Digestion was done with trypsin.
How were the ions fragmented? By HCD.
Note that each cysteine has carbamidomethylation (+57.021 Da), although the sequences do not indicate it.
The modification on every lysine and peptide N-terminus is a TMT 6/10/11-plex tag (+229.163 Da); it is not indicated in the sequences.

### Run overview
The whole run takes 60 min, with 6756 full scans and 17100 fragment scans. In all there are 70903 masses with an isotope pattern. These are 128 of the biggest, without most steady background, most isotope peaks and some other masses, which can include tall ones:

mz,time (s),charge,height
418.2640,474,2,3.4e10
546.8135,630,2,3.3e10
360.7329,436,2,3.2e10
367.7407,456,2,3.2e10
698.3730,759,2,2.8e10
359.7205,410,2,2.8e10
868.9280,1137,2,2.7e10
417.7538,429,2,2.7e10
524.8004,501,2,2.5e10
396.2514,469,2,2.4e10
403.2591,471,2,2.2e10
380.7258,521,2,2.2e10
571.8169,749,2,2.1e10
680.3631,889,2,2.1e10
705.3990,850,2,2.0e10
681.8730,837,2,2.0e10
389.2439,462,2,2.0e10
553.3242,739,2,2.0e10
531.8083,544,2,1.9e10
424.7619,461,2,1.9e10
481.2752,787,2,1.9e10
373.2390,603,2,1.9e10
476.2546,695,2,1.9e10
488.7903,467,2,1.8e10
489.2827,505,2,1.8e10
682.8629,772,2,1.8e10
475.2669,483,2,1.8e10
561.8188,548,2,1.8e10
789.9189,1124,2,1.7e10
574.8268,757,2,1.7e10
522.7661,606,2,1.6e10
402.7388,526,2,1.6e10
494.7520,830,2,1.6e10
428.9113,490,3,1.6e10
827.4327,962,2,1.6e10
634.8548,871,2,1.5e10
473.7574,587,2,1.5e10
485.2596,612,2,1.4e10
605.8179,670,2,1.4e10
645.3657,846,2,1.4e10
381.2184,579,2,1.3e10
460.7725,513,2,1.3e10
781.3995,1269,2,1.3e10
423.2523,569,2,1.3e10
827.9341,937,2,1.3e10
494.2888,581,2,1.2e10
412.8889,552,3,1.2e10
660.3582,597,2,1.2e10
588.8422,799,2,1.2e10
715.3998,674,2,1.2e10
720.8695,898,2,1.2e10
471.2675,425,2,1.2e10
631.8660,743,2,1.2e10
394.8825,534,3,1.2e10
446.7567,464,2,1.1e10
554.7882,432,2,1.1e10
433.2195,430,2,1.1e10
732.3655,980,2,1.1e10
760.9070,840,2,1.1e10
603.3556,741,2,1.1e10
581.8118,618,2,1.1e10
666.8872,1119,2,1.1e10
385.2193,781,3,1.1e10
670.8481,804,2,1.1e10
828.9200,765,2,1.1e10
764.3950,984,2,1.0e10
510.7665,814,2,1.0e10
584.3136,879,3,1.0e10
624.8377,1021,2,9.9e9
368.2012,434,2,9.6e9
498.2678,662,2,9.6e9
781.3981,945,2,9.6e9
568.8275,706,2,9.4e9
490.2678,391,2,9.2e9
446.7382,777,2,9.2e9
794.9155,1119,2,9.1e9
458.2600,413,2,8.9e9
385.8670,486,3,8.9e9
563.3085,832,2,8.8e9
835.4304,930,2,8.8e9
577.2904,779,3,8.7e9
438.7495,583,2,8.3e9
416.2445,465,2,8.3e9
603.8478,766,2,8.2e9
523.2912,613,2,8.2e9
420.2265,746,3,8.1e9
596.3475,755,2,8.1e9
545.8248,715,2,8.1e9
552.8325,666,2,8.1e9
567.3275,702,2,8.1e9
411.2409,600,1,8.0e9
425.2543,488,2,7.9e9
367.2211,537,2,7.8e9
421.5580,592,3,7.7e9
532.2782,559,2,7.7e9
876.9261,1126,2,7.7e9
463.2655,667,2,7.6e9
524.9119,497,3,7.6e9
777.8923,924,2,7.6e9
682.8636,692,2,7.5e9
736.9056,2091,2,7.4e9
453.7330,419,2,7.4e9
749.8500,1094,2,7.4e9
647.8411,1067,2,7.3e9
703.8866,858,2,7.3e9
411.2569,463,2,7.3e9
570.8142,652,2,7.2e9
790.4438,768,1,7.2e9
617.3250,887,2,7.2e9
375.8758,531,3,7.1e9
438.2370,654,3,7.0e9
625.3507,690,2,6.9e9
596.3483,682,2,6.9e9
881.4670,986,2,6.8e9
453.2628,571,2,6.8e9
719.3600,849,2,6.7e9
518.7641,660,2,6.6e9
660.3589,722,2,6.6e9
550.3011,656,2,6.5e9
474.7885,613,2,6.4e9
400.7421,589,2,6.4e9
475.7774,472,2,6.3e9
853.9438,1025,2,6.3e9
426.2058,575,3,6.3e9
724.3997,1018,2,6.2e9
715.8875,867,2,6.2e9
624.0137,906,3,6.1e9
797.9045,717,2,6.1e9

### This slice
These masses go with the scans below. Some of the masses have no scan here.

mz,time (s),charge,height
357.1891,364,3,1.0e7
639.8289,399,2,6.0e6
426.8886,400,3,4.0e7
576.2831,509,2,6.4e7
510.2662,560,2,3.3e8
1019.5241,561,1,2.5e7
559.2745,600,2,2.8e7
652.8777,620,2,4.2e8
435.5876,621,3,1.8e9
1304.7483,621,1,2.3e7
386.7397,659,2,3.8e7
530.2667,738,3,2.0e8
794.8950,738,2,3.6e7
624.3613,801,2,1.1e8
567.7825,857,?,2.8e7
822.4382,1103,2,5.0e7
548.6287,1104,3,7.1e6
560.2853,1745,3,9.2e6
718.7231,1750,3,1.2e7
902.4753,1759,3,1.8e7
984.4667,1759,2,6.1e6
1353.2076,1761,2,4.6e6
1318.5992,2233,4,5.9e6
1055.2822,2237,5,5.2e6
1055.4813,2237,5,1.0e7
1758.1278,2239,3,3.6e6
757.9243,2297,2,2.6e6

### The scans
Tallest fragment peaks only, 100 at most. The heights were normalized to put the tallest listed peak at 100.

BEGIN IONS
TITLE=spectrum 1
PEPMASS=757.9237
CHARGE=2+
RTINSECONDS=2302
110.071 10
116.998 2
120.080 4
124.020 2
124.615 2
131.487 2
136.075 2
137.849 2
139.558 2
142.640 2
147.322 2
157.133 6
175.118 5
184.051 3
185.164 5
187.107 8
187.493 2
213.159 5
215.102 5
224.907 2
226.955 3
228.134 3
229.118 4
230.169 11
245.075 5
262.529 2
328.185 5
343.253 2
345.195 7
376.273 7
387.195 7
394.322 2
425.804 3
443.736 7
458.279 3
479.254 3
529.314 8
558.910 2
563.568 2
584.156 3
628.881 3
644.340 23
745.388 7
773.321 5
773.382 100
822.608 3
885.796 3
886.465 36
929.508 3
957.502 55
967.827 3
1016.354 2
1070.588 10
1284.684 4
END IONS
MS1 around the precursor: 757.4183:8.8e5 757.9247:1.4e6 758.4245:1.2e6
ID: DLADELALVDVI
Est. probability: 0.99
What each peak is:
773.382: b_5+
957.502: b_7+
886.465: b_6+
644.340: b_4+
230.169: cleaved tag
1070.588: b_8+
187.107: int(VD-CO)
529.314: b_3+
345.195: b_1+
745.388: a_5+
215.102: int(VD)
328.185: y_3-H2O+
245.075: int(DE)
213.159: y_2-H2O+
1284.684: b_10+
929.508: a_7+
458.279: b_2+

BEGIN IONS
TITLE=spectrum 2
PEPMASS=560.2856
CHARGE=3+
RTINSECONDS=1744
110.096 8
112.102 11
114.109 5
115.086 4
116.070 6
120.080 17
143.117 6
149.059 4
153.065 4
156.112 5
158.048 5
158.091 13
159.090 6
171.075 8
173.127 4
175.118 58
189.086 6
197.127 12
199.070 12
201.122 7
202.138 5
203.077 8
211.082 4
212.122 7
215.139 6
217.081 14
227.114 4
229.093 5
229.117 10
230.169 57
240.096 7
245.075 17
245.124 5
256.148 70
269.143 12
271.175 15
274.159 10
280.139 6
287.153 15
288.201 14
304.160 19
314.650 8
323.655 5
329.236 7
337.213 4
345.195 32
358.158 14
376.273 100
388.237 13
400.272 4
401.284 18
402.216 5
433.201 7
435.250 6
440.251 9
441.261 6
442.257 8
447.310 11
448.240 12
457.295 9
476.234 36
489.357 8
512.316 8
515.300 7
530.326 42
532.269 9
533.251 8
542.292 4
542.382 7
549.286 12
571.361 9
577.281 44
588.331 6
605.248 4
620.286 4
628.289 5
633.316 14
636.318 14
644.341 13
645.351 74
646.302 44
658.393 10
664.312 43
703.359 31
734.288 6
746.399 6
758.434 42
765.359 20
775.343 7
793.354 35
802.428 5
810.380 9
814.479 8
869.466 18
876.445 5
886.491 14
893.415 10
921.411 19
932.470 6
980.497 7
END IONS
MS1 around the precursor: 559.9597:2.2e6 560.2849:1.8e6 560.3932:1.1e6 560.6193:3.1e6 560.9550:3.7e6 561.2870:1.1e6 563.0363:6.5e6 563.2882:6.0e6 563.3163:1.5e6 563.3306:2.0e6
ID: DMTSEQLDEILR
Est. probability: 0.99
What each peak is:
645.351: y_5+
175.118: y_1+
230.169: cleaved tag
646.302: b_4-H2O+
577.281: b_3+
664.312: b_4+
530.326: y_4+
758.434: y_6+
476.234: b_2+
793.354: b_5+
345.195: b_1+
765.359: a_5+
921.411: b_6+
869.466: y_7-NH3+
401.284: y_3+
245.075: int(DE)
271.175: y_2-NH3+
886.491: y_7+
288.201: y_2+
217.081: int(SE)
358.158: int(LDE)
636.318: a_4+
158.091: y_1-NH3+
549.286: a_3+
199.070: int(SE-H2O)
448.240: a_2+
229.117: int(LD)
893.415: a_6+
512.316: y_4-H2O+
171.075: int(TS-H2O)
201.122: int(LD-CO)
775.343: b_5-H2O+
189.086: int(TS)

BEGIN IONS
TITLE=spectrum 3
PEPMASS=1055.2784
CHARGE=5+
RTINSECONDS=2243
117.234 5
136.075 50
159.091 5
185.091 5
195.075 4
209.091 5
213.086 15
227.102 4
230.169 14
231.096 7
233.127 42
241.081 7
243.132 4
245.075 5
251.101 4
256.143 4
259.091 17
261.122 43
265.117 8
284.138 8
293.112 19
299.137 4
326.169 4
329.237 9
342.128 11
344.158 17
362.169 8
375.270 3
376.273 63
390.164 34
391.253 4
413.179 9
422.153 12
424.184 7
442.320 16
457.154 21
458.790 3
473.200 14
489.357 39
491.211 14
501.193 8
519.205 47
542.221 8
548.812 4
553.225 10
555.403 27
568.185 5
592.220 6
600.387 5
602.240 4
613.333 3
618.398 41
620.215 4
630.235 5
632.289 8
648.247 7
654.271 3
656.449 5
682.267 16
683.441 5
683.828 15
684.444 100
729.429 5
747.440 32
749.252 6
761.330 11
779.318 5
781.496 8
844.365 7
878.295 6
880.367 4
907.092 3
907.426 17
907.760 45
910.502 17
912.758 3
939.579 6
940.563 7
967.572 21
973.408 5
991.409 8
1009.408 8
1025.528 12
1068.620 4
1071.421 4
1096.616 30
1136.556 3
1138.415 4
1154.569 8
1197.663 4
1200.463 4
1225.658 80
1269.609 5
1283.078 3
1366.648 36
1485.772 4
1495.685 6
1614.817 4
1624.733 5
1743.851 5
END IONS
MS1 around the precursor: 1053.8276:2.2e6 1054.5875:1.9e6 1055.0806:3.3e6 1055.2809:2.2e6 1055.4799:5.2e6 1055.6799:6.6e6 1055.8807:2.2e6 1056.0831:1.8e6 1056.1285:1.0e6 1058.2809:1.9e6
ID: VLIEPWEEPYEELETEPYTEPYEEPYYEEPDEDYEEIK via the M+1 peak
Est. probability: 0.99
What each peak is:
684.444: b_4+
1225.658: b_8+
376.273: y_1+
136.075: imm. Y
519.205: int(EEPY)
261.122: int(PY)
233.127: int(PY-CO)
618.398: y_3+
489.357: y_2+
1366.648: y_9+
390.164: int(EPY)
747.440: y_4+
1096.616: b_7+
555.403: b_3+
967.572: b_6+
457.154: int(PDED)
293.112: int(YE)
259.091: int(EE)
344.158: int(PYT-H2O)
910.502: y_5+
442.320: b_2+
682.267: int(PYYEE)
213.086: int(PD)
683.828: y_9++
491.211: int(TEPY)
230.169: cleaved tag
422.153: int(YEE)
1025.528: y_6+
761.330: int(PYEELE)
342.128: int(EPD)
553.225: int(EPYY)
329.237: b_1+
413.179: int(EPW)
265.117: int(YT)
362.169: int(PYT)
284.138: int(PW)
632.289: int(PYEEL)
781.496: b_5+
1154.569: y_7+
542.221: int(EPWE)
231.096: int(ET)
241.081: int(EE-H2O)
424.184: int(PYY)
749.252: int(PDEDYE)
1495.685: y_10+
939.579: a_6+
656.449: a_4+
600.387: y_3-H2O+
729.429: y_4-H2O+
779.318: int(PYEEPY)
209.091: int(EP-H2O)
1624.733: y_11+
159.091: imm. W
1743.851: b_12+
245.075: int(DE)
185.091: int(PD-CO)
1197.663: a_8+
243.132: int(IE)
256.143: int(PW-CO)
620.215: int(PDEDY)
1068.620: a_7+
1614.817: b_11+
227.102: int(EP)
1485.772: b_10+
1136.556: y_7-H2O+

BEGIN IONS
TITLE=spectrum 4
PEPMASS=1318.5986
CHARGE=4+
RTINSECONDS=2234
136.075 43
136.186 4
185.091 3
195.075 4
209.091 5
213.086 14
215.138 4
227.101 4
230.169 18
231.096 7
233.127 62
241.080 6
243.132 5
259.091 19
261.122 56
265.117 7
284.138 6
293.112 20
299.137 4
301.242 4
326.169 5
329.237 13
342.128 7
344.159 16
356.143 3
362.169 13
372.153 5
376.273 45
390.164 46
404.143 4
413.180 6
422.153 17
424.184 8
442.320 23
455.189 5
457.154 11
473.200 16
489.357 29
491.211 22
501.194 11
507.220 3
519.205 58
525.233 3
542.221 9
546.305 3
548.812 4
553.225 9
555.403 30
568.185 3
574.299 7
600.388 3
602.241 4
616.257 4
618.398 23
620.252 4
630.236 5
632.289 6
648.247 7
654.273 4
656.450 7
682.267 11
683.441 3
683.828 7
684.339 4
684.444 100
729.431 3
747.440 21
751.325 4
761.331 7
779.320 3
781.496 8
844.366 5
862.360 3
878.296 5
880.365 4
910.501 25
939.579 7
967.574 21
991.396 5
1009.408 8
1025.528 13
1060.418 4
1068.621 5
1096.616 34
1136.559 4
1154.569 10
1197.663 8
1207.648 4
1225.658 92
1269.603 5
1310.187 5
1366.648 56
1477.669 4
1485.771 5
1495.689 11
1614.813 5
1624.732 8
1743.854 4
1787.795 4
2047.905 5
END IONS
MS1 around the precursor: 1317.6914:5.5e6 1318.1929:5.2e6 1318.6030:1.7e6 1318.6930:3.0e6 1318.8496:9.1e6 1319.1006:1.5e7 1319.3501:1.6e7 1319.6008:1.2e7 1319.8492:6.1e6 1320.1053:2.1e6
ID: VLIEPWEEPYEELETEPYTEPYEEPYYEEPDEDYEEIK
Est. probability: 0.99
What each peak is:
684.444: b_4+
1225.658: b_8+
233.127: int(PY-CO)
519.205: int(EEPY)
261.122: int(PY)
1366.648: y_9+
390.164: int(EPY)
376.273: y_1+
136.075: imm. Y
1096.616: b_7+
555.403: b_3+
489.357: y_2+
910.501: y_5+
618.398: y_3+
442.320: b_2+
491.211: int(TEPY)
747.440: y_4+
967.574: b_6+
293.112: int(YE)
259.091: int(EE)
230.169: cleaved tag
422.153: int(YEE)
344.159: int(PYT-H2O)
213.086: int(PD)
329.237: b_1+
1025.528: y_6+
362.169: int(PYT)
457.154: int(PDED)
1495.689: y_10+
682.267: int(PYYEE)
1154.569: y_7+
542.221: int(EPWE)
553.225: int(EPYY)
781.496: b_5+
424.184: int(PYY)
1624.732: y_11+
1197.663: a_8+
656.450: a_4+
231.096: int(ET)
265.117: int(YT)
342.128: int(EPD)
761.331: int(PYEELE)
683.828: y_9++
939.579: a_6+
241.080: int(EE-H2O)
632.289: int(PYEEL)
413.180: int(EPW)
284.138: int(PW)
243.132: int(IE)
1269.603: y_8+
1485.771: b_10+
372.153: int(EPY-H2O)
209.091: int(EP-H2O)
1614.813: b_11+
2047.905: y_14+
1068.621: a_7+
1743.854: b_12+
1207.648: b_8-H2O+
1787.795: y_12+
751.325: int(PYTEPY)
404.143: int(YEE-H2O)
227.101: int(EP)
301.242: a_1+
215.138: int(IE-CO)
1477.669: y_10-H2O+
1136.559: y_7-H2O+
616.257: int(PYEEP)
185.091: int(PD-CO)
356.143: int(EEP)
779.320: int(PYEEPY)
729.431: y_4-H2O+
600.388: y_3-H2O+

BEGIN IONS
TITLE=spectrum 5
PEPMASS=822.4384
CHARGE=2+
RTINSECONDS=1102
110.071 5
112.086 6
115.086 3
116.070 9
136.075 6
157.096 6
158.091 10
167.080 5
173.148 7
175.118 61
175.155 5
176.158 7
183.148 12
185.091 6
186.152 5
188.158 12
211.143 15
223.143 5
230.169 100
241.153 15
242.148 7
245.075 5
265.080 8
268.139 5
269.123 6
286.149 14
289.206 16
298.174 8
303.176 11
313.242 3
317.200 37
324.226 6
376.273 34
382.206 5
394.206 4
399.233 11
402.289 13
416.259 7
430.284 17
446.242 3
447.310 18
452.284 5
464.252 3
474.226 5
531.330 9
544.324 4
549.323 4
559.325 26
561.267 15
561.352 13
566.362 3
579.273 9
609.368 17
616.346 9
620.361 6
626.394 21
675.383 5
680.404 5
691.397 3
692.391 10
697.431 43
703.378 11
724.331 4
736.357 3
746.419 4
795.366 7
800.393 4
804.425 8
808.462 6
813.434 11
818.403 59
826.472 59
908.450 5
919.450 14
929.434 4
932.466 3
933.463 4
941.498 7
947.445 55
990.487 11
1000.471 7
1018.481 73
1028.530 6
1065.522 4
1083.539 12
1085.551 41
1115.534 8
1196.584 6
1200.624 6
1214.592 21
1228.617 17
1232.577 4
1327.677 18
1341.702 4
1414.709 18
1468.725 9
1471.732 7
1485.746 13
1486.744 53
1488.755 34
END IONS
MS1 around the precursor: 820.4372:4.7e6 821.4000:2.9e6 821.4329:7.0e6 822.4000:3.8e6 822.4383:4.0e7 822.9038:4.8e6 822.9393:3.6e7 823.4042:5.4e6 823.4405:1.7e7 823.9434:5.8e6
ID: SLEGSDEAPLLQR
Est. probability: 0.99
What each peak is:
230.169: cleaved tag
1018.481: b_8+
175.118: y_1+
818.403: b_6+
826.472: y_7+
947.445: b_7+
697.431: y_6+
1085.551: y_10+
317.200: b_1+
559.325: b_3+
626.394: y_5+
1214.592: y_11+
1327.677: y_12+
430.284: b_2+
609.368: y_5-NH3+
1228.617: b_10+
289.206: a_1+
211.143: int(PL)
919.450: a_7+
286.149: y_2-NH3+
402.289: a_2+
183.148: int(PL-CO)
303.176: y_2+
813.434: p-H2O++
990.487: a_8+
703.378: b_5+
399.233: y_3-NH3+
158.091: y_1-NH3+
531.330: a_3+
616.346: b_4+
1115.534: b_9+
1000.471: b_8-H2O+
941.498: y_8+
416.259: y_3+
242.148: int(LQ)
1196.584: y_11-H2O+
1200.624: a_10+
324.226: int(PLL)
808.462: y_7-H2O+
112.086: imm. R-NH3
1028.530: y_9+
680.404: y_6-NH3+
245.075: int(DE)
675.383: a_5+
452.284: int(PLLQ)
800.393: b_6-H2O+
1341.702: b_11+
929.434: b_7-H2O+
Probably mixed in: SEDYALPSYVDR (2+, m/z 822.40): b_2+ 446.242, b_3+ 561.267, b_4+ 724.331, y_6+ 736.357, b_5+ 795.366, b_6+ 908.450, y_9+ 1083.539

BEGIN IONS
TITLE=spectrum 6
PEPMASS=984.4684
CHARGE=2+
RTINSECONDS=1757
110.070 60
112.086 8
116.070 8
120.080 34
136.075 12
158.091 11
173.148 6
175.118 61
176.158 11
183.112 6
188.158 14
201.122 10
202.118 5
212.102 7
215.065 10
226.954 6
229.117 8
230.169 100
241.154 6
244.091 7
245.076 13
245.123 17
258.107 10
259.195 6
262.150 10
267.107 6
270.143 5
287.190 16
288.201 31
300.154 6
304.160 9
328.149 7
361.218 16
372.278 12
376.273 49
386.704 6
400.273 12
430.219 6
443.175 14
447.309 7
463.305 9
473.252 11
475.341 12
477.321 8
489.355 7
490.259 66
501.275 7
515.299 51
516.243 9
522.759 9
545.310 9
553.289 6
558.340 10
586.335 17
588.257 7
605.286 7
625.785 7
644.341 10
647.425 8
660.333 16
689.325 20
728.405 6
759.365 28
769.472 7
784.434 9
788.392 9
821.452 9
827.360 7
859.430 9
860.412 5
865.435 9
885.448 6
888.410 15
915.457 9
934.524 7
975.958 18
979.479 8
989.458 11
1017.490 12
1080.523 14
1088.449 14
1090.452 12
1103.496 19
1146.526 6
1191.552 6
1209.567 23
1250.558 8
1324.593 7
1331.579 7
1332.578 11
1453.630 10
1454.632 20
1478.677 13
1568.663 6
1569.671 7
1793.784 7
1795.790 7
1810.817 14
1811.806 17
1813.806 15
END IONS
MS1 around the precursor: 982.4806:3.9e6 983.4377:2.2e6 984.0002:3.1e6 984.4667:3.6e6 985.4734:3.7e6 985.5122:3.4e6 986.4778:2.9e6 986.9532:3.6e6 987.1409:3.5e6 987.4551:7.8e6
ID: GLDEDETNFLDEVSR
Est. probability: 0.99
What each peak is:
230.169: cleaved tag
490.259: y_4+
175.118: y_1+
515.299: b_3+
120.080: imm. F
759.365: b_5+
1209.567: y_10+
1103.496: b_8+
975.958: p-NH3++
245.123: y_2-NH3+
287.190: b_1+
361.218: y_3+
888.410: b_6+
1080.523: y_9+
1478.677: b_11+
400.273: b_2+
372.278: a_2+
989.458: b_7+
158.091: y_1-NH3+
644.341: b_4+
262.150: y_2+
1453.630: y_12+
865.435: y_7+
112.086: imm. R-NH3
979.479: y_8+
1250.558: b_9+
588.257: y_5-NH3+
1569.671: y_13+ isotope
1324.593: y_11+
605.286: y_5+
1191.552: y_10-H2O+
1568.663: y_13+
259.195: a_1+
860.412: a_6+

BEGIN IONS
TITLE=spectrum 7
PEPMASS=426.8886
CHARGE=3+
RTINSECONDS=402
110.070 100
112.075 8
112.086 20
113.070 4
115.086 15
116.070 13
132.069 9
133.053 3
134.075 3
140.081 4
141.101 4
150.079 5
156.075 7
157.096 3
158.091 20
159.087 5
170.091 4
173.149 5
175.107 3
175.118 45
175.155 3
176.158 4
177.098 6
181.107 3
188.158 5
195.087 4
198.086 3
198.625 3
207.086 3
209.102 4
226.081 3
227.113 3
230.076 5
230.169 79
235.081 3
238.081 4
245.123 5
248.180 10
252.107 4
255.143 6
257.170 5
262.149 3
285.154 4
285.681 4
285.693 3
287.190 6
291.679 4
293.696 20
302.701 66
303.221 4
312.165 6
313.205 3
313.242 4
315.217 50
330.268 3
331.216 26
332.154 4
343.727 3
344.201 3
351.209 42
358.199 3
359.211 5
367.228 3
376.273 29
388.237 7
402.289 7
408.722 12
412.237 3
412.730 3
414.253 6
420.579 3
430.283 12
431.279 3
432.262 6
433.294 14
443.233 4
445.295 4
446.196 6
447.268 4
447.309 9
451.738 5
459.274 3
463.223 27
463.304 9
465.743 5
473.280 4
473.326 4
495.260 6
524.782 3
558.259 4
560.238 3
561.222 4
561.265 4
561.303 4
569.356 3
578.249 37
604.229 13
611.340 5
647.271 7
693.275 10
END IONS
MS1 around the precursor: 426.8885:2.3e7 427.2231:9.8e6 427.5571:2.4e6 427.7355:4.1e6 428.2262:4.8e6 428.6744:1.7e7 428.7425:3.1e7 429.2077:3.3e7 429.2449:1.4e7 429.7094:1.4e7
ID: TVRN[+0.9840]DNSSR
Est. probability: 0.99
What each peak is:
230.169: cleaved tag
175.118: y_1+
351.209: b_4++
578.249: y_5+
463.223: y_4+
331.216: b_1+
112.086: imm. R-NH3
158.091: y_1-NH3+
293.696: b_3++
408.722: b_5++
430.283: b_2+
693.275: y_6+
402.289: a_2+
446.196: y_4-NH3+
465.743: b_6++
245.123: y_2-NH3+
303.221: a_1+
332.154: y_3-NH3+
561.222: y_5-NH3+
560.238: y_5-H2O+
569.356: b_3-NH3+
262.149: y_2+

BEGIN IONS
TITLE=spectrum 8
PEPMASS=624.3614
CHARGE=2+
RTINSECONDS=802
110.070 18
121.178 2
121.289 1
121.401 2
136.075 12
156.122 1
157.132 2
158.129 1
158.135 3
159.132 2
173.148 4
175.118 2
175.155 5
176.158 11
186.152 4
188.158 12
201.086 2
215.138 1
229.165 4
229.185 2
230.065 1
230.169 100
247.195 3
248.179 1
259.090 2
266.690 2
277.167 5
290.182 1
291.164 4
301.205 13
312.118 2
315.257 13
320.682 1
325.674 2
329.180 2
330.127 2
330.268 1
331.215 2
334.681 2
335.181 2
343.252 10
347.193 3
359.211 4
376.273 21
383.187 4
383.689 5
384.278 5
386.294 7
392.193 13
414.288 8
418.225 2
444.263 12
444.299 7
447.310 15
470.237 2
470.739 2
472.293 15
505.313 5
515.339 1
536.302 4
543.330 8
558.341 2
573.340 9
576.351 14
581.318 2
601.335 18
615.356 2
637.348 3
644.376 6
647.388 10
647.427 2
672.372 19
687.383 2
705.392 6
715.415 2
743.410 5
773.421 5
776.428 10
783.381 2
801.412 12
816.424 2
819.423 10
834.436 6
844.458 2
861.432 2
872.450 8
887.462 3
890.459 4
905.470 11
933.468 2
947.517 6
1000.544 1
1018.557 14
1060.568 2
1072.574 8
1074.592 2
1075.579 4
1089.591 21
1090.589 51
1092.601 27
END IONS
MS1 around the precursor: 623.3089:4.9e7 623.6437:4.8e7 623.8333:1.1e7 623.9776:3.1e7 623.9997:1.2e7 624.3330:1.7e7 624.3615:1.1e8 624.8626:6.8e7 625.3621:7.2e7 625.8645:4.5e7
ID: IAEEEAK
Est. probability: 0.80
Next best: ALEEAEK (0.10); none of these (0.10)
What each peak is, assuming the first:
230.169: cleaved tag
376.273: y_1+
672.372: b_4+
447.310: y_2+
576.351: y_3+
315.257: a_1+
801.412: b_5+
905.470: y_6+
343.252: b_1+
543.330: b_3+
414.288: b_2+
872.450: b_6+
386.294: a_2+
644.376: a_4+
705.392: y_4+
834.436: y_5+
773.421: a_5+
887.462: y_6-H2O+
615.356: p-H2O++
687.383: y_4-H2O+
844.458: a_6+
816.424: y_5-H2O+
558.341: y_3-H2O+
312.118: int(AEE-H2O)
330.127: int(AEE)
515.339: a_3+

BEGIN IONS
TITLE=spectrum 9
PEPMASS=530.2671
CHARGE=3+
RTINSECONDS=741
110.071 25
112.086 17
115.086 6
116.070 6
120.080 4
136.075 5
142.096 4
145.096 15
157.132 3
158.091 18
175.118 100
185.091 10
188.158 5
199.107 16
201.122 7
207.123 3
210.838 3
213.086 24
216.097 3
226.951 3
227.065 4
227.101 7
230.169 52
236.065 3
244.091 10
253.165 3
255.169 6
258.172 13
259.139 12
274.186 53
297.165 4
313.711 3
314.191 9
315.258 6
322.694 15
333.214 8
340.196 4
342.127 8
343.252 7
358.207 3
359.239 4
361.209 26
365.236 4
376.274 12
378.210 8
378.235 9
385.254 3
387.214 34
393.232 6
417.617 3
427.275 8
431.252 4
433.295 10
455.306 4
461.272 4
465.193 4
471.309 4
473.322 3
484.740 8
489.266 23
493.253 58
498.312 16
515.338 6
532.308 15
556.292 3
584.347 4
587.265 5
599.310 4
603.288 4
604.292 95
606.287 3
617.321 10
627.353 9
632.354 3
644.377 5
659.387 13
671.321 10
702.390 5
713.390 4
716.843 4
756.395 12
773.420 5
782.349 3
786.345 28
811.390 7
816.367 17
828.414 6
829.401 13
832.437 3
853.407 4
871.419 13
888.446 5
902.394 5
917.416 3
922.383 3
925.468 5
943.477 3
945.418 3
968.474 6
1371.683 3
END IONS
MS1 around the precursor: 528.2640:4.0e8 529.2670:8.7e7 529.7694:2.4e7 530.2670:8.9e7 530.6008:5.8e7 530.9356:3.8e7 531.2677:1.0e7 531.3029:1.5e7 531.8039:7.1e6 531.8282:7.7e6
ID: MQDPDEEALRR
Est. probability: 0.99
What each peak is:
175.118: y_1+
604.292: b_3+
493.253: y_8++
230.169: cleaved tag
387.214: y_6++
361.209: b_1+
213.086: int(DP)
489.266: b_2+
158.091: y_1-NH3+
112.086: imm. R-NH3
816.367: b_5+
498.312: y_4-NH3+
322.694: y_5++
258.172: y_4++
871.419: y_7-NH3+
756.395: y_6-NH3+
185.091: int(DP-CO)
244.091: int(QD)
627.353: y_5-NH3+
314.191: y_2-NH3+
484.740: y_8-NH3++
378.210: y_6-H2O++
333.214: a_1+
342.127: int(PDE)
427.275: y_3-NH3+
968.474: y_8-NH3+
515.338: y_4+
587.265: b_3-NH3+
773.420: y_6+
644.377: y_5+
888.446: y_7+
461.272: a_2+
606.287: y_10-NH3++
216.097: int(QD-CO)
945.418: b_6+
917.416: a_6+

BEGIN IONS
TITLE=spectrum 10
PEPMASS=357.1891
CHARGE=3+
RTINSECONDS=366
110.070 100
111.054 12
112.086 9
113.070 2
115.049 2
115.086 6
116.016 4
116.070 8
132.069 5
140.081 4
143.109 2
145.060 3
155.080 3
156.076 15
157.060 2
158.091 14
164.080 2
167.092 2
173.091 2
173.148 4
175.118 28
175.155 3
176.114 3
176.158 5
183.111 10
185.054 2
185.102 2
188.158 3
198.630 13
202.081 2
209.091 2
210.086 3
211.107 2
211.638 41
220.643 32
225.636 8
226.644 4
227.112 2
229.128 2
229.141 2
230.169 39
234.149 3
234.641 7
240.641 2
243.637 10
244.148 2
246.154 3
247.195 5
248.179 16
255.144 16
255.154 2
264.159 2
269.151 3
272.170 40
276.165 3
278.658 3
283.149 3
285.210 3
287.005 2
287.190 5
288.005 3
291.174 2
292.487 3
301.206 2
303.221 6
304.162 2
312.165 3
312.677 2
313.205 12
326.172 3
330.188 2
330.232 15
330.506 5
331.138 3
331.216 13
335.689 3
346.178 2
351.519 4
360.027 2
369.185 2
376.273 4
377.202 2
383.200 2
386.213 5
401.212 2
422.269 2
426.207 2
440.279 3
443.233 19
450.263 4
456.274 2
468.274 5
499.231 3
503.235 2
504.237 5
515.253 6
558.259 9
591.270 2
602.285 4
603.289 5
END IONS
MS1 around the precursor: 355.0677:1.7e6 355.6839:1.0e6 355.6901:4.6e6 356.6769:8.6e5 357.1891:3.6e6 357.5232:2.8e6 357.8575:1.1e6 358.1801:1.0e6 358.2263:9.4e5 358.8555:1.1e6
ID: THSNEPR
Est. probability: 0.99
What each peak is:
110.070: imm. H
272.170: y_2+
230.169: cleaved tag
175.118: y_1+
255.144: y_2-NH3+
158.091: y_1-NH3+
331.216: b_1+
112.086: imm. R-NH3
225.636: b_2-H2O++
234.641: b_2++
515.253: y_4+
303.221: a_1+
468.274: b_2+
602.285: y_5+
450.263: b_2-H2O+
269.151: b_3-H2O++
440.279: a_2+
326.172: b_4-H2O++
401.212: y_3+
383.200: y_3-H2O+

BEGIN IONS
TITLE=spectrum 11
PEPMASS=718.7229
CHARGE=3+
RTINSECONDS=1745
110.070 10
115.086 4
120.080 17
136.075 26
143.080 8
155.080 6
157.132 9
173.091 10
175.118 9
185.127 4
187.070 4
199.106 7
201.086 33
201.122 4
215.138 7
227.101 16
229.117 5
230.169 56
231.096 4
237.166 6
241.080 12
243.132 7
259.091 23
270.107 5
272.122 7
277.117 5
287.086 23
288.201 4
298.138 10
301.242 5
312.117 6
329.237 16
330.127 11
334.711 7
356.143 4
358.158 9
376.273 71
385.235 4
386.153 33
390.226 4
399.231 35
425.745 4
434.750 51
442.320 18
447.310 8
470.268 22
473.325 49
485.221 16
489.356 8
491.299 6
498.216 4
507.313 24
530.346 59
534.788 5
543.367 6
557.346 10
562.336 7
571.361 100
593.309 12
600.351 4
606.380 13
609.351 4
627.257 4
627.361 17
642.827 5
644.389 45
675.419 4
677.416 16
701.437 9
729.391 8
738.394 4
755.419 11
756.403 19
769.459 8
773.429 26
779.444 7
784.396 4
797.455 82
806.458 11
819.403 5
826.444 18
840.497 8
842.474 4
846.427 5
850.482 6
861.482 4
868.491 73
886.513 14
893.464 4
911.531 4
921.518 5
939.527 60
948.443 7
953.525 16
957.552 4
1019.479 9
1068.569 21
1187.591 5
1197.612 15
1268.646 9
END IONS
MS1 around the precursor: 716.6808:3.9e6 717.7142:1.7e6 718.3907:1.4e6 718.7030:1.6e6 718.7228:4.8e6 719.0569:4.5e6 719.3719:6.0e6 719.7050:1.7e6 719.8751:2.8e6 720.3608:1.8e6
ID: VLEPEAAEEALENGPK
Est. probability: 0.99
What each peak is:
571.361: b_3+
797.455: b_5+
868.491: b_6+
376.273: y_1+
939.527: b_7+
530.346: y_3+
230.169: cleaved tag
473.325: y_2+
644.389: y_4+
201.086: int(EA)
773.429: y_5+
259.091: int(EE)
1068.569: b_8+
756.403: y_5-NH3+
442.320: b_2+
627.361: y_4-NH3+
329.237: b_1+
227.101: int(EP)
1197.612: b_9+
886.513: y_6+
241.080: int(EE-H2O)
755.419: y_5-H2O+
330.127: int(AEE)
173.091: int(EA-CO)
298.138: int(PEA)
1268.646: b_10+
157.132: int(AL-CO)
840.497: a_6+
769.459: a_5+
143.080: int(AA)
243.132: int(LE)
272.122: int(EAA)
779.444: b_5-H2O+
215.138: int(LE-CO)
199.106: int(EP-CO)
543.367: a_3+
312.117: int(AEE-H2O)
850.482: b_6-H2O+
237.166: y_2++
155.080: int(GP)
301.242: a_1+
921.518: b_7-H2O+
115.086: int(AA-CO)
498.216: int(PEAAE)
356.143: int(EPE)
185.127: int(AL)
627.257: int(PEAAEE)
957.552: y_7+
231.096: int(EE-CO)
911.531: a_7+

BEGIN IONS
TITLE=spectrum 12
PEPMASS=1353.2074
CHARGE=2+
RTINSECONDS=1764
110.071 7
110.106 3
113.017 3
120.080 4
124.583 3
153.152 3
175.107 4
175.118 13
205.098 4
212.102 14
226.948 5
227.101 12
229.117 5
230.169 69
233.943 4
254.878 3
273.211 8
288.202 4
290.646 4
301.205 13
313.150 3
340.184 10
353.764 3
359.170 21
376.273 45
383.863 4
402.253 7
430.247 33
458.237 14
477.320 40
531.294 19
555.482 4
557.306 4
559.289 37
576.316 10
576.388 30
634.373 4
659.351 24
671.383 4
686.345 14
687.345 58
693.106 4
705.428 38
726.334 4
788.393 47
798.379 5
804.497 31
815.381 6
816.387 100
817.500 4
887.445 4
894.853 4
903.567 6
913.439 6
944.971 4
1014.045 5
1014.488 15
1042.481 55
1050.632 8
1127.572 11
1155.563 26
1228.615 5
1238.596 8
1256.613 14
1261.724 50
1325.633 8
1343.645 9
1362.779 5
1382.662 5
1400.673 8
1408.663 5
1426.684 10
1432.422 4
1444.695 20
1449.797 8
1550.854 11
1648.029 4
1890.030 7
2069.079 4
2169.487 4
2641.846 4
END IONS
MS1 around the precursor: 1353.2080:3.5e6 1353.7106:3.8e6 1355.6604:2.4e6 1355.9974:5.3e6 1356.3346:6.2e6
ID: AEEQEPELTSTPNFVVEVTK
Est. probability: 0.99
What each peak is:
816.387: b_5+
230.169: cleaved tag
687.345: b_4+
1042.481: b_7+
1261.724: y_9+
788.393: a_5+
376.273: y_1+
477.320: y_2+
705.428: y_4+
559.289: b_3+
430.247: b_2+
804.497: y_5+
576.388: y_3+
1155.563: b_8+
659.351: a_4+
359.170: int(PNF)
1444.695: b_11+
531.294: a_3+
1014.488: a_7+
212.102: int(PN)
1256.613: b_9+
686.345: int(PNFVVE)
458.237: int(PNFV)
301.205: b_1+
227.101: int(EP)
1550.854: y_12+
1127.572: a_8+
1426.684: b_11-H2O+
340.184: int(PEL)
1343.645: b_10+
1050.632: y_7+
1325.633: b_10-H2O+
1449.797: y_11+
273.211: a_1+
1238.596: b_9-H2O+
402.253: a_2+
1890.030: y_15+
903.567: y_6+
913.439: b_6+
1362.779: y_10+
229.117: int(VE)
1228.615: a_9+
798.379: b_5-H2O+
557.306: int(PNFVV)
120.080: imm. F
313.150: int(TPN)

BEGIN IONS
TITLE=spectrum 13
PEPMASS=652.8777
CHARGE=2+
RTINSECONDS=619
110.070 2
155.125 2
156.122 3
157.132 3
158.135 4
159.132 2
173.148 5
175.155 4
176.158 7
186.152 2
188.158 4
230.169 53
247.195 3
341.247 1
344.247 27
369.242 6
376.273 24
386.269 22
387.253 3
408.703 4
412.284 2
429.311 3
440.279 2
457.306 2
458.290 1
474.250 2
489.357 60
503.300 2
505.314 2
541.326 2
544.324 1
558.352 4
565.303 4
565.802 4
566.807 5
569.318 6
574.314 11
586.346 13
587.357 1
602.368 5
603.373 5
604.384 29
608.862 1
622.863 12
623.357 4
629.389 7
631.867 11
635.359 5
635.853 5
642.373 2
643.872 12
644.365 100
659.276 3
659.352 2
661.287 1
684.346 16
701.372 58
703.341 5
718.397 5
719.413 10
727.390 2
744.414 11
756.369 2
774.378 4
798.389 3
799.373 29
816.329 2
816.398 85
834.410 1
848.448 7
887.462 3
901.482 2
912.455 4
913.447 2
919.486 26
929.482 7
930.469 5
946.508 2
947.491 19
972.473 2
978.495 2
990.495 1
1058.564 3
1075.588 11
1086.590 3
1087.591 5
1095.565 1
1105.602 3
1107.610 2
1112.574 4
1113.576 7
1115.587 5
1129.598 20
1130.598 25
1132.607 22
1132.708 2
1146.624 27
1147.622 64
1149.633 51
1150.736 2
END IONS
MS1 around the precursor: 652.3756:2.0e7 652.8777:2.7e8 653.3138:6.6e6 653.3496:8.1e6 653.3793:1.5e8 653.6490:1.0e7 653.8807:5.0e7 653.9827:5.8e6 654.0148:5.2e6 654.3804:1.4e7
ID: RAEDDLK
Est. probability: 0.99
What each peak is:
644.365: p-NH3++
816.398: b_5+
489.357: y_2+
701.372: b_4+
230.169: cleaved tag
799.373: b_5-NH3+
604.384: y_3+
919.486: y_6+
376.273: y_1+
386.269: b_1+
684.346: b_4-NH3+
586.346: b_3+
643.872: p-H2O++
719.413: y_4+
929.482: b_6+
848.448: y_5+
569.318: b_3-NH3+
912.455: b_6-NH3+
558.352: a_3+
408.703: b_5++
798.389: b_5-H2O+
429.311: a_2+
457.306: b_2+
440.279: b_2-NH3+
901.482: y_6-H2O+
587.357: y_3-NH3+

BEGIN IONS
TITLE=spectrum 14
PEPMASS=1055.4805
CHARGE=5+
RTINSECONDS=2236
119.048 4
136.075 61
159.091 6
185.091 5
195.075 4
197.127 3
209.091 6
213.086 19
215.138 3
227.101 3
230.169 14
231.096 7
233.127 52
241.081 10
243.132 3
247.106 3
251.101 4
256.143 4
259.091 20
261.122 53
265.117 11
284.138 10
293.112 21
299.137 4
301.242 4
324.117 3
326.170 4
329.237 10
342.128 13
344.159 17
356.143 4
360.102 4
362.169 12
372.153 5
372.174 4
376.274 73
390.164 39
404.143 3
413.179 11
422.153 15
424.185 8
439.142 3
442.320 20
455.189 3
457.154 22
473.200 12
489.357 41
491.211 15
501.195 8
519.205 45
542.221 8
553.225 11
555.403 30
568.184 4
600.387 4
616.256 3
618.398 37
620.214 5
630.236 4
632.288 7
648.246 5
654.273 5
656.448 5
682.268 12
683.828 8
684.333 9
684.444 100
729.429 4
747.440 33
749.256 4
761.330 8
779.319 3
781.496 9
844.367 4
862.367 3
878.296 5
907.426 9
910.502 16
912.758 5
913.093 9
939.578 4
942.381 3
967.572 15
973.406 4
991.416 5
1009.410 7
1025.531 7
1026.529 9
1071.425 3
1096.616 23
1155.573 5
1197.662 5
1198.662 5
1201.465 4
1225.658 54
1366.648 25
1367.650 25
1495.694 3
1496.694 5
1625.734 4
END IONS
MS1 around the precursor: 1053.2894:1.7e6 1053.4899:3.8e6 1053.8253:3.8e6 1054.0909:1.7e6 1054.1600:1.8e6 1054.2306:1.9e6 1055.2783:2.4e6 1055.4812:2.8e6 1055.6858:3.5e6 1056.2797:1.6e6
ID: VLIEPWEEPYEELETEPYTEPYEEPYYEEPDEDYEEIK via the M+2 peak
Est. probability: 0.90
What each peak is:
684.444: b_4+
376.274: y_1+
136.075: imm. Y
1225.658: b_8+
261.122: int(PY)
233.127: int(PY-CO)
519.205: int(EEPY)
489.357: y_2+
390.164: int(EPY)
618.398: y_3+
747.440: y_4+
555.403: b_3+
1367.650: y_9+ isotope
1366.648: y_9+
1096.616: b_7+
457.154: int(PDED)
293.112: int(YE)
259.091: int(EE)
442.320: b_2+
213.086: int(PD)
344.159: int(PYT-H2O)
910.502: y_5+
422.153: int(YEE)
967.572: b_6+
491.211: int(TEPY)
230.169: cleaved tag
342.128: int(EPD)
362.169: int(PYT)
682.268: int(PYYEE)
413.179: int(EPW)
553.225: int(EPYY)
265.117: int(YT)
329.237: b_1+
241.081: int(EE-H2O)
284.138: int(PW)
781.496: b_5+
684.333: y_9++ isotope
1026.529: y_6+ isotope
424.185: int(PYY)
683.828: y_9++
542.221: int(EPWE)
761.330: int(PYEELE)
231.096: int(ET)
1025.531: y_6+
632.288: int(PYEEL)
209.091: int(EP-H2O)
159.091: imm. W
372.153: int(EPY-H2O)
656.448: a_4+
185.091: int(PD-CO)
1198.662: a_8+ isotope
620.214: int(PDEDY)
1197.662: a_8+
1496.694: y_10+ isotope
729.429: y_4-H2O+
372.174: int(EEL)
256.143: int(PW-CO)
749.256: int(PDEDYE)
356.143: int(EEP)
939.578: a_6+
600.387: y_3-H2O+
301.242: a_1+
360.102: int(DED)
227.101: int(EP)
247.106: int(YT-H2O)
779.319: int(PYEEPY)
243.132: int(IE)
404.143: int(YEE-H2O)
324.117: int(EPD-H2O)
215.138: int(IE-CO)
1495.694: y_10+
616.256: int(PYEEP)

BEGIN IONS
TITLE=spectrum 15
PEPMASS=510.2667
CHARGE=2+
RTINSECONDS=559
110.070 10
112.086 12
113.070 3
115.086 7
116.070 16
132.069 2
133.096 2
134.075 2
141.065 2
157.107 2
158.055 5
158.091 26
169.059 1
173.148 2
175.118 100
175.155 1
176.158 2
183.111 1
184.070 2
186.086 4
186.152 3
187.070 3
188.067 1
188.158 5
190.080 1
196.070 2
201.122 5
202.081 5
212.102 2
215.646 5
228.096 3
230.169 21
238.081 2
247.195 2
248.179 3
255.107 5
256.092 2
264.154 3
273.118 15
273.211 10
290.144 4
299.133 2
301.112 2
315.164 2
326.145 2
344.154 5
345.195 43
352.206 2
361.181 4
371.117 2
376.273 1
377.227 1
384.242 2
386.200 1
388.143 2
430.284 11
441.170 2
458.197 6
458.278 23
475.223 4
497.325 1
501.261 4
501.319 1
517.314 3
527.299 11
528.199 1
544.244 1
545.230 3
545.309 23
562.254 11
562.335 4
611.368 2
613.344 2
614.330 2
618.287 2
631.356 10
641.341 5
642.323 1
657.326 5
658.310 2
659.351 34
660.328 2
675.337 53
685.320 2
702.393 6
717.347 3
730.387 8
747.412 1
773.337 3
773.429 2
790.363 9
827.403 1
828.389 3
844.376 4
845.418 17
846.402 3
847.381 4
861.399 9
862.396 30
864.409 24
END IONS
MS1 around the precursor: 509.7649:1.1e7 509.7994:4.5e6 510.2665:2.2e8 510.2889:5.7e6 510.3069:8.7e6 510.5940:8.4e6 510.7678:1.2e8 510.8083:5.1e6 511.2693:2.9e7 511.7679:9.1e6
ID: DISNADR
Est. probability: 0.99
What each peak is:
175.118: y_1+
675.337: y_6+
345.195: b_1+
659.351: b_4+
158.091: y_1-NH3+
545.309: b_3+
458.278: b_2+
230.169: cleaved tag
845.418: b_6+
273.118: y_2-NH3+
112.086: imm. R-NH3
430.284: a_2+
562.254: y_5+
527.299: b_3-H2O+
631.356: a_4+
730.387: b_5+
702.393: a_5+
458.197: y_4-NH3+
202.081: int(SN)
657.326: y_6-H2O+
344.154: y_3-NH3+
201.122: int(IS)
641.341: b_4-H2O+
501.261: p-H2O++
290.144: y_2+
475.223: y_4+
186.086: int(NA)
361.181: y_3+
187.070: int(AD)
828.389: b_6-NH3+
517.314: a_3+
545.230: y_5-NH3+
388.143: int(SNAD)
157.107: y_1-H2O+
315.164: int(ISN)
658.310: y_6-NH3+
301.112: int(NAD)
184.070: int(SN-H2O)
386.200: int(ISNA)
183.111: int(IS-H2O)
544.244: y_5-H2O+
827.403: b_6-H2O+
642.323: b_4-NH3+

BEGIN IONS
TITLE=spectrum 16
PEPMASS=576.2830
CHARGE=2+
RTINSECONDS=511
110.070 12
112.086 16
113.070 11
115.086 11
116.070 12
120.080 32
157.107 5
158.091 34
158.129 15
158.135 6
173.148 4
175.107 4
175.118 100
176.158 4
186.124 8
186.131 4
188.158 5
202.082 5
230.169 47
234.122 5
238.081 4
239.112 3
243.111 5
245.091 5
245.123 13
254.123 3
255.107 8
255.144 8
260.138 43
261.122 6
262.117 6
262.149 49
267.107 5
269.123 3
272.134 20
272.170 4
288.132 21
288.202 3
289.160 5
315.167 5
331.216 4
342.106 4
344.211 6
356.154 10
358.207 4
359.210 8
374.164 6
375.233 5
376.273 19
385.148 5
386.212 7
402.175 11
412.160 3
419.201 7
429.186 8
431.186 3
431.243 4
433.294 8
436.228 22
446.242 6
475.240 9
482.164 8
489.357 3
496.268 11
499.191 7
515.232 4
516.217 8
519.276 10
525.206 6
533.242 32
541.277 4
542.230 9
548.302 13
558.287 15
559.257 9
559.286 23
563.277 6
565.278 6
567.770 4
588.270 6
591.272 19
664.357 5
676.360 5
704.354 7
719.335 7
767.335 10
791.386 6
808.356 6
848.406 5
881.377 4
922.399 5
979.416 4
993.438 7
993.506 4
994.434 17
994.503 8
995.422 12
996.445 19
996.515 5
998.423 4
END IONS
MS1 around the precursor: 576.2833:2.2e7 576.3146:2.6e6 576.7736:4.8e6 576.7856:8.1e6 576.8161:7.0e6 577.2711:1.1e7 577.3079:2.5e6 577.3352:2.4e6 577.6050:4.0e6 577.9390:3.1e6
ID: NSCISGER
Est. probability: 0.99
What each peak is:
175.118: y_1+
230.169: cleaved tag
158.091: y_1-NH3+
591.272: b_3+
112.086: imm. R-NH3
704.354: b_4+
808.356: y_7+
563.277: a_3+
791.386: b_5+
344.211: b_1+
848.406: b_6+
676.360: a_4+
157.107: y_1-H2O+
431.243: b_2+
567.770: p-NH3++
431.186: y_4-NH3+
Probably mixed in: GYDSDNPR (2+, m/z 576.77): y_2+ 272.170, y_3+ 386.212, b_3+ 565.278, y_5+ 588.270, b_5+ 767.335, b_6+ 881.377

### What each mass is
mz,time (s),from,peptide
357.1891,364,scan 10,THSNEPR
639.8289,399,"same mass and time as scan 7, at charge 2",TVRN[+0.9840]DNSSR
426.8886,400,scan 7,TVRN[+0.9840]DNSSR
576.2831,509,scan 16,NSCISGER
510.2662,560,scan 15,DISNADR
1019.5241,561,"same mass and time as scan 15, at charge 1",DISNADR
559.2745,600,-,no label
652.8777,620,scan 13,RAEDDLK
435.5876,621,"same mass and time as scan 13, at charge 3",RAEDDLK
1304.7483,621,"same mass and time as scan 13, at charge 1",RAEDDLK
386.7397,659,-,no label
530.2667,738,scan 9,MQDPDEEALRR
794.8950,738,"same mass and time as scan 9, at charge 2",MQDPDEEALRR
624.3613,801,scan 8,IAEEEAK (uncertain)
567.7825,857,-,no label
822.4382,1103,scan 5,SLEGSDEAPLLQR
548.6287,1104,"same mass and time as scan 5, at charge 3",SLEGSDEAPLLQR
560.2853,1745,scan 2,DMTSEQLDEILR
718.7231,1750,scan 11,VLEPEAAEEALENGPK
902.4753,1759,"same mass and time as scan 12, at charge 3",AEEQEPELTSTPNFVVEVTK
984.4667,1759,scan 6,GLDEDETNFLDEVSR
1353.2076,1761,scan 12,AEEQEPELTSTPNFVVEVTK
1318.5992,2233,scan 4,VLIEPWEEPYEELETEPYTEPYEEPYYEEPDEDYEEIK
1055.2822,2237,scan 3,VLIEPWEEPYEELETEPYTEPYEEPYYEEPDEDYEEIK via the M+1 peak
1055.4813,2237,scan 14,VLIEPWEEPYEELETEPYTEPYEEPYYEEPDEDYEEIK via the M+2 peak
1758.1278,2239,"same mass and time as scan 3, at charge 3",VLIEPWEEPYEELETEPYTEPYEEPYYEEPDEDYEEIK via the M+1 peak
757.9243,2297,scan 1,DLADELALVDVI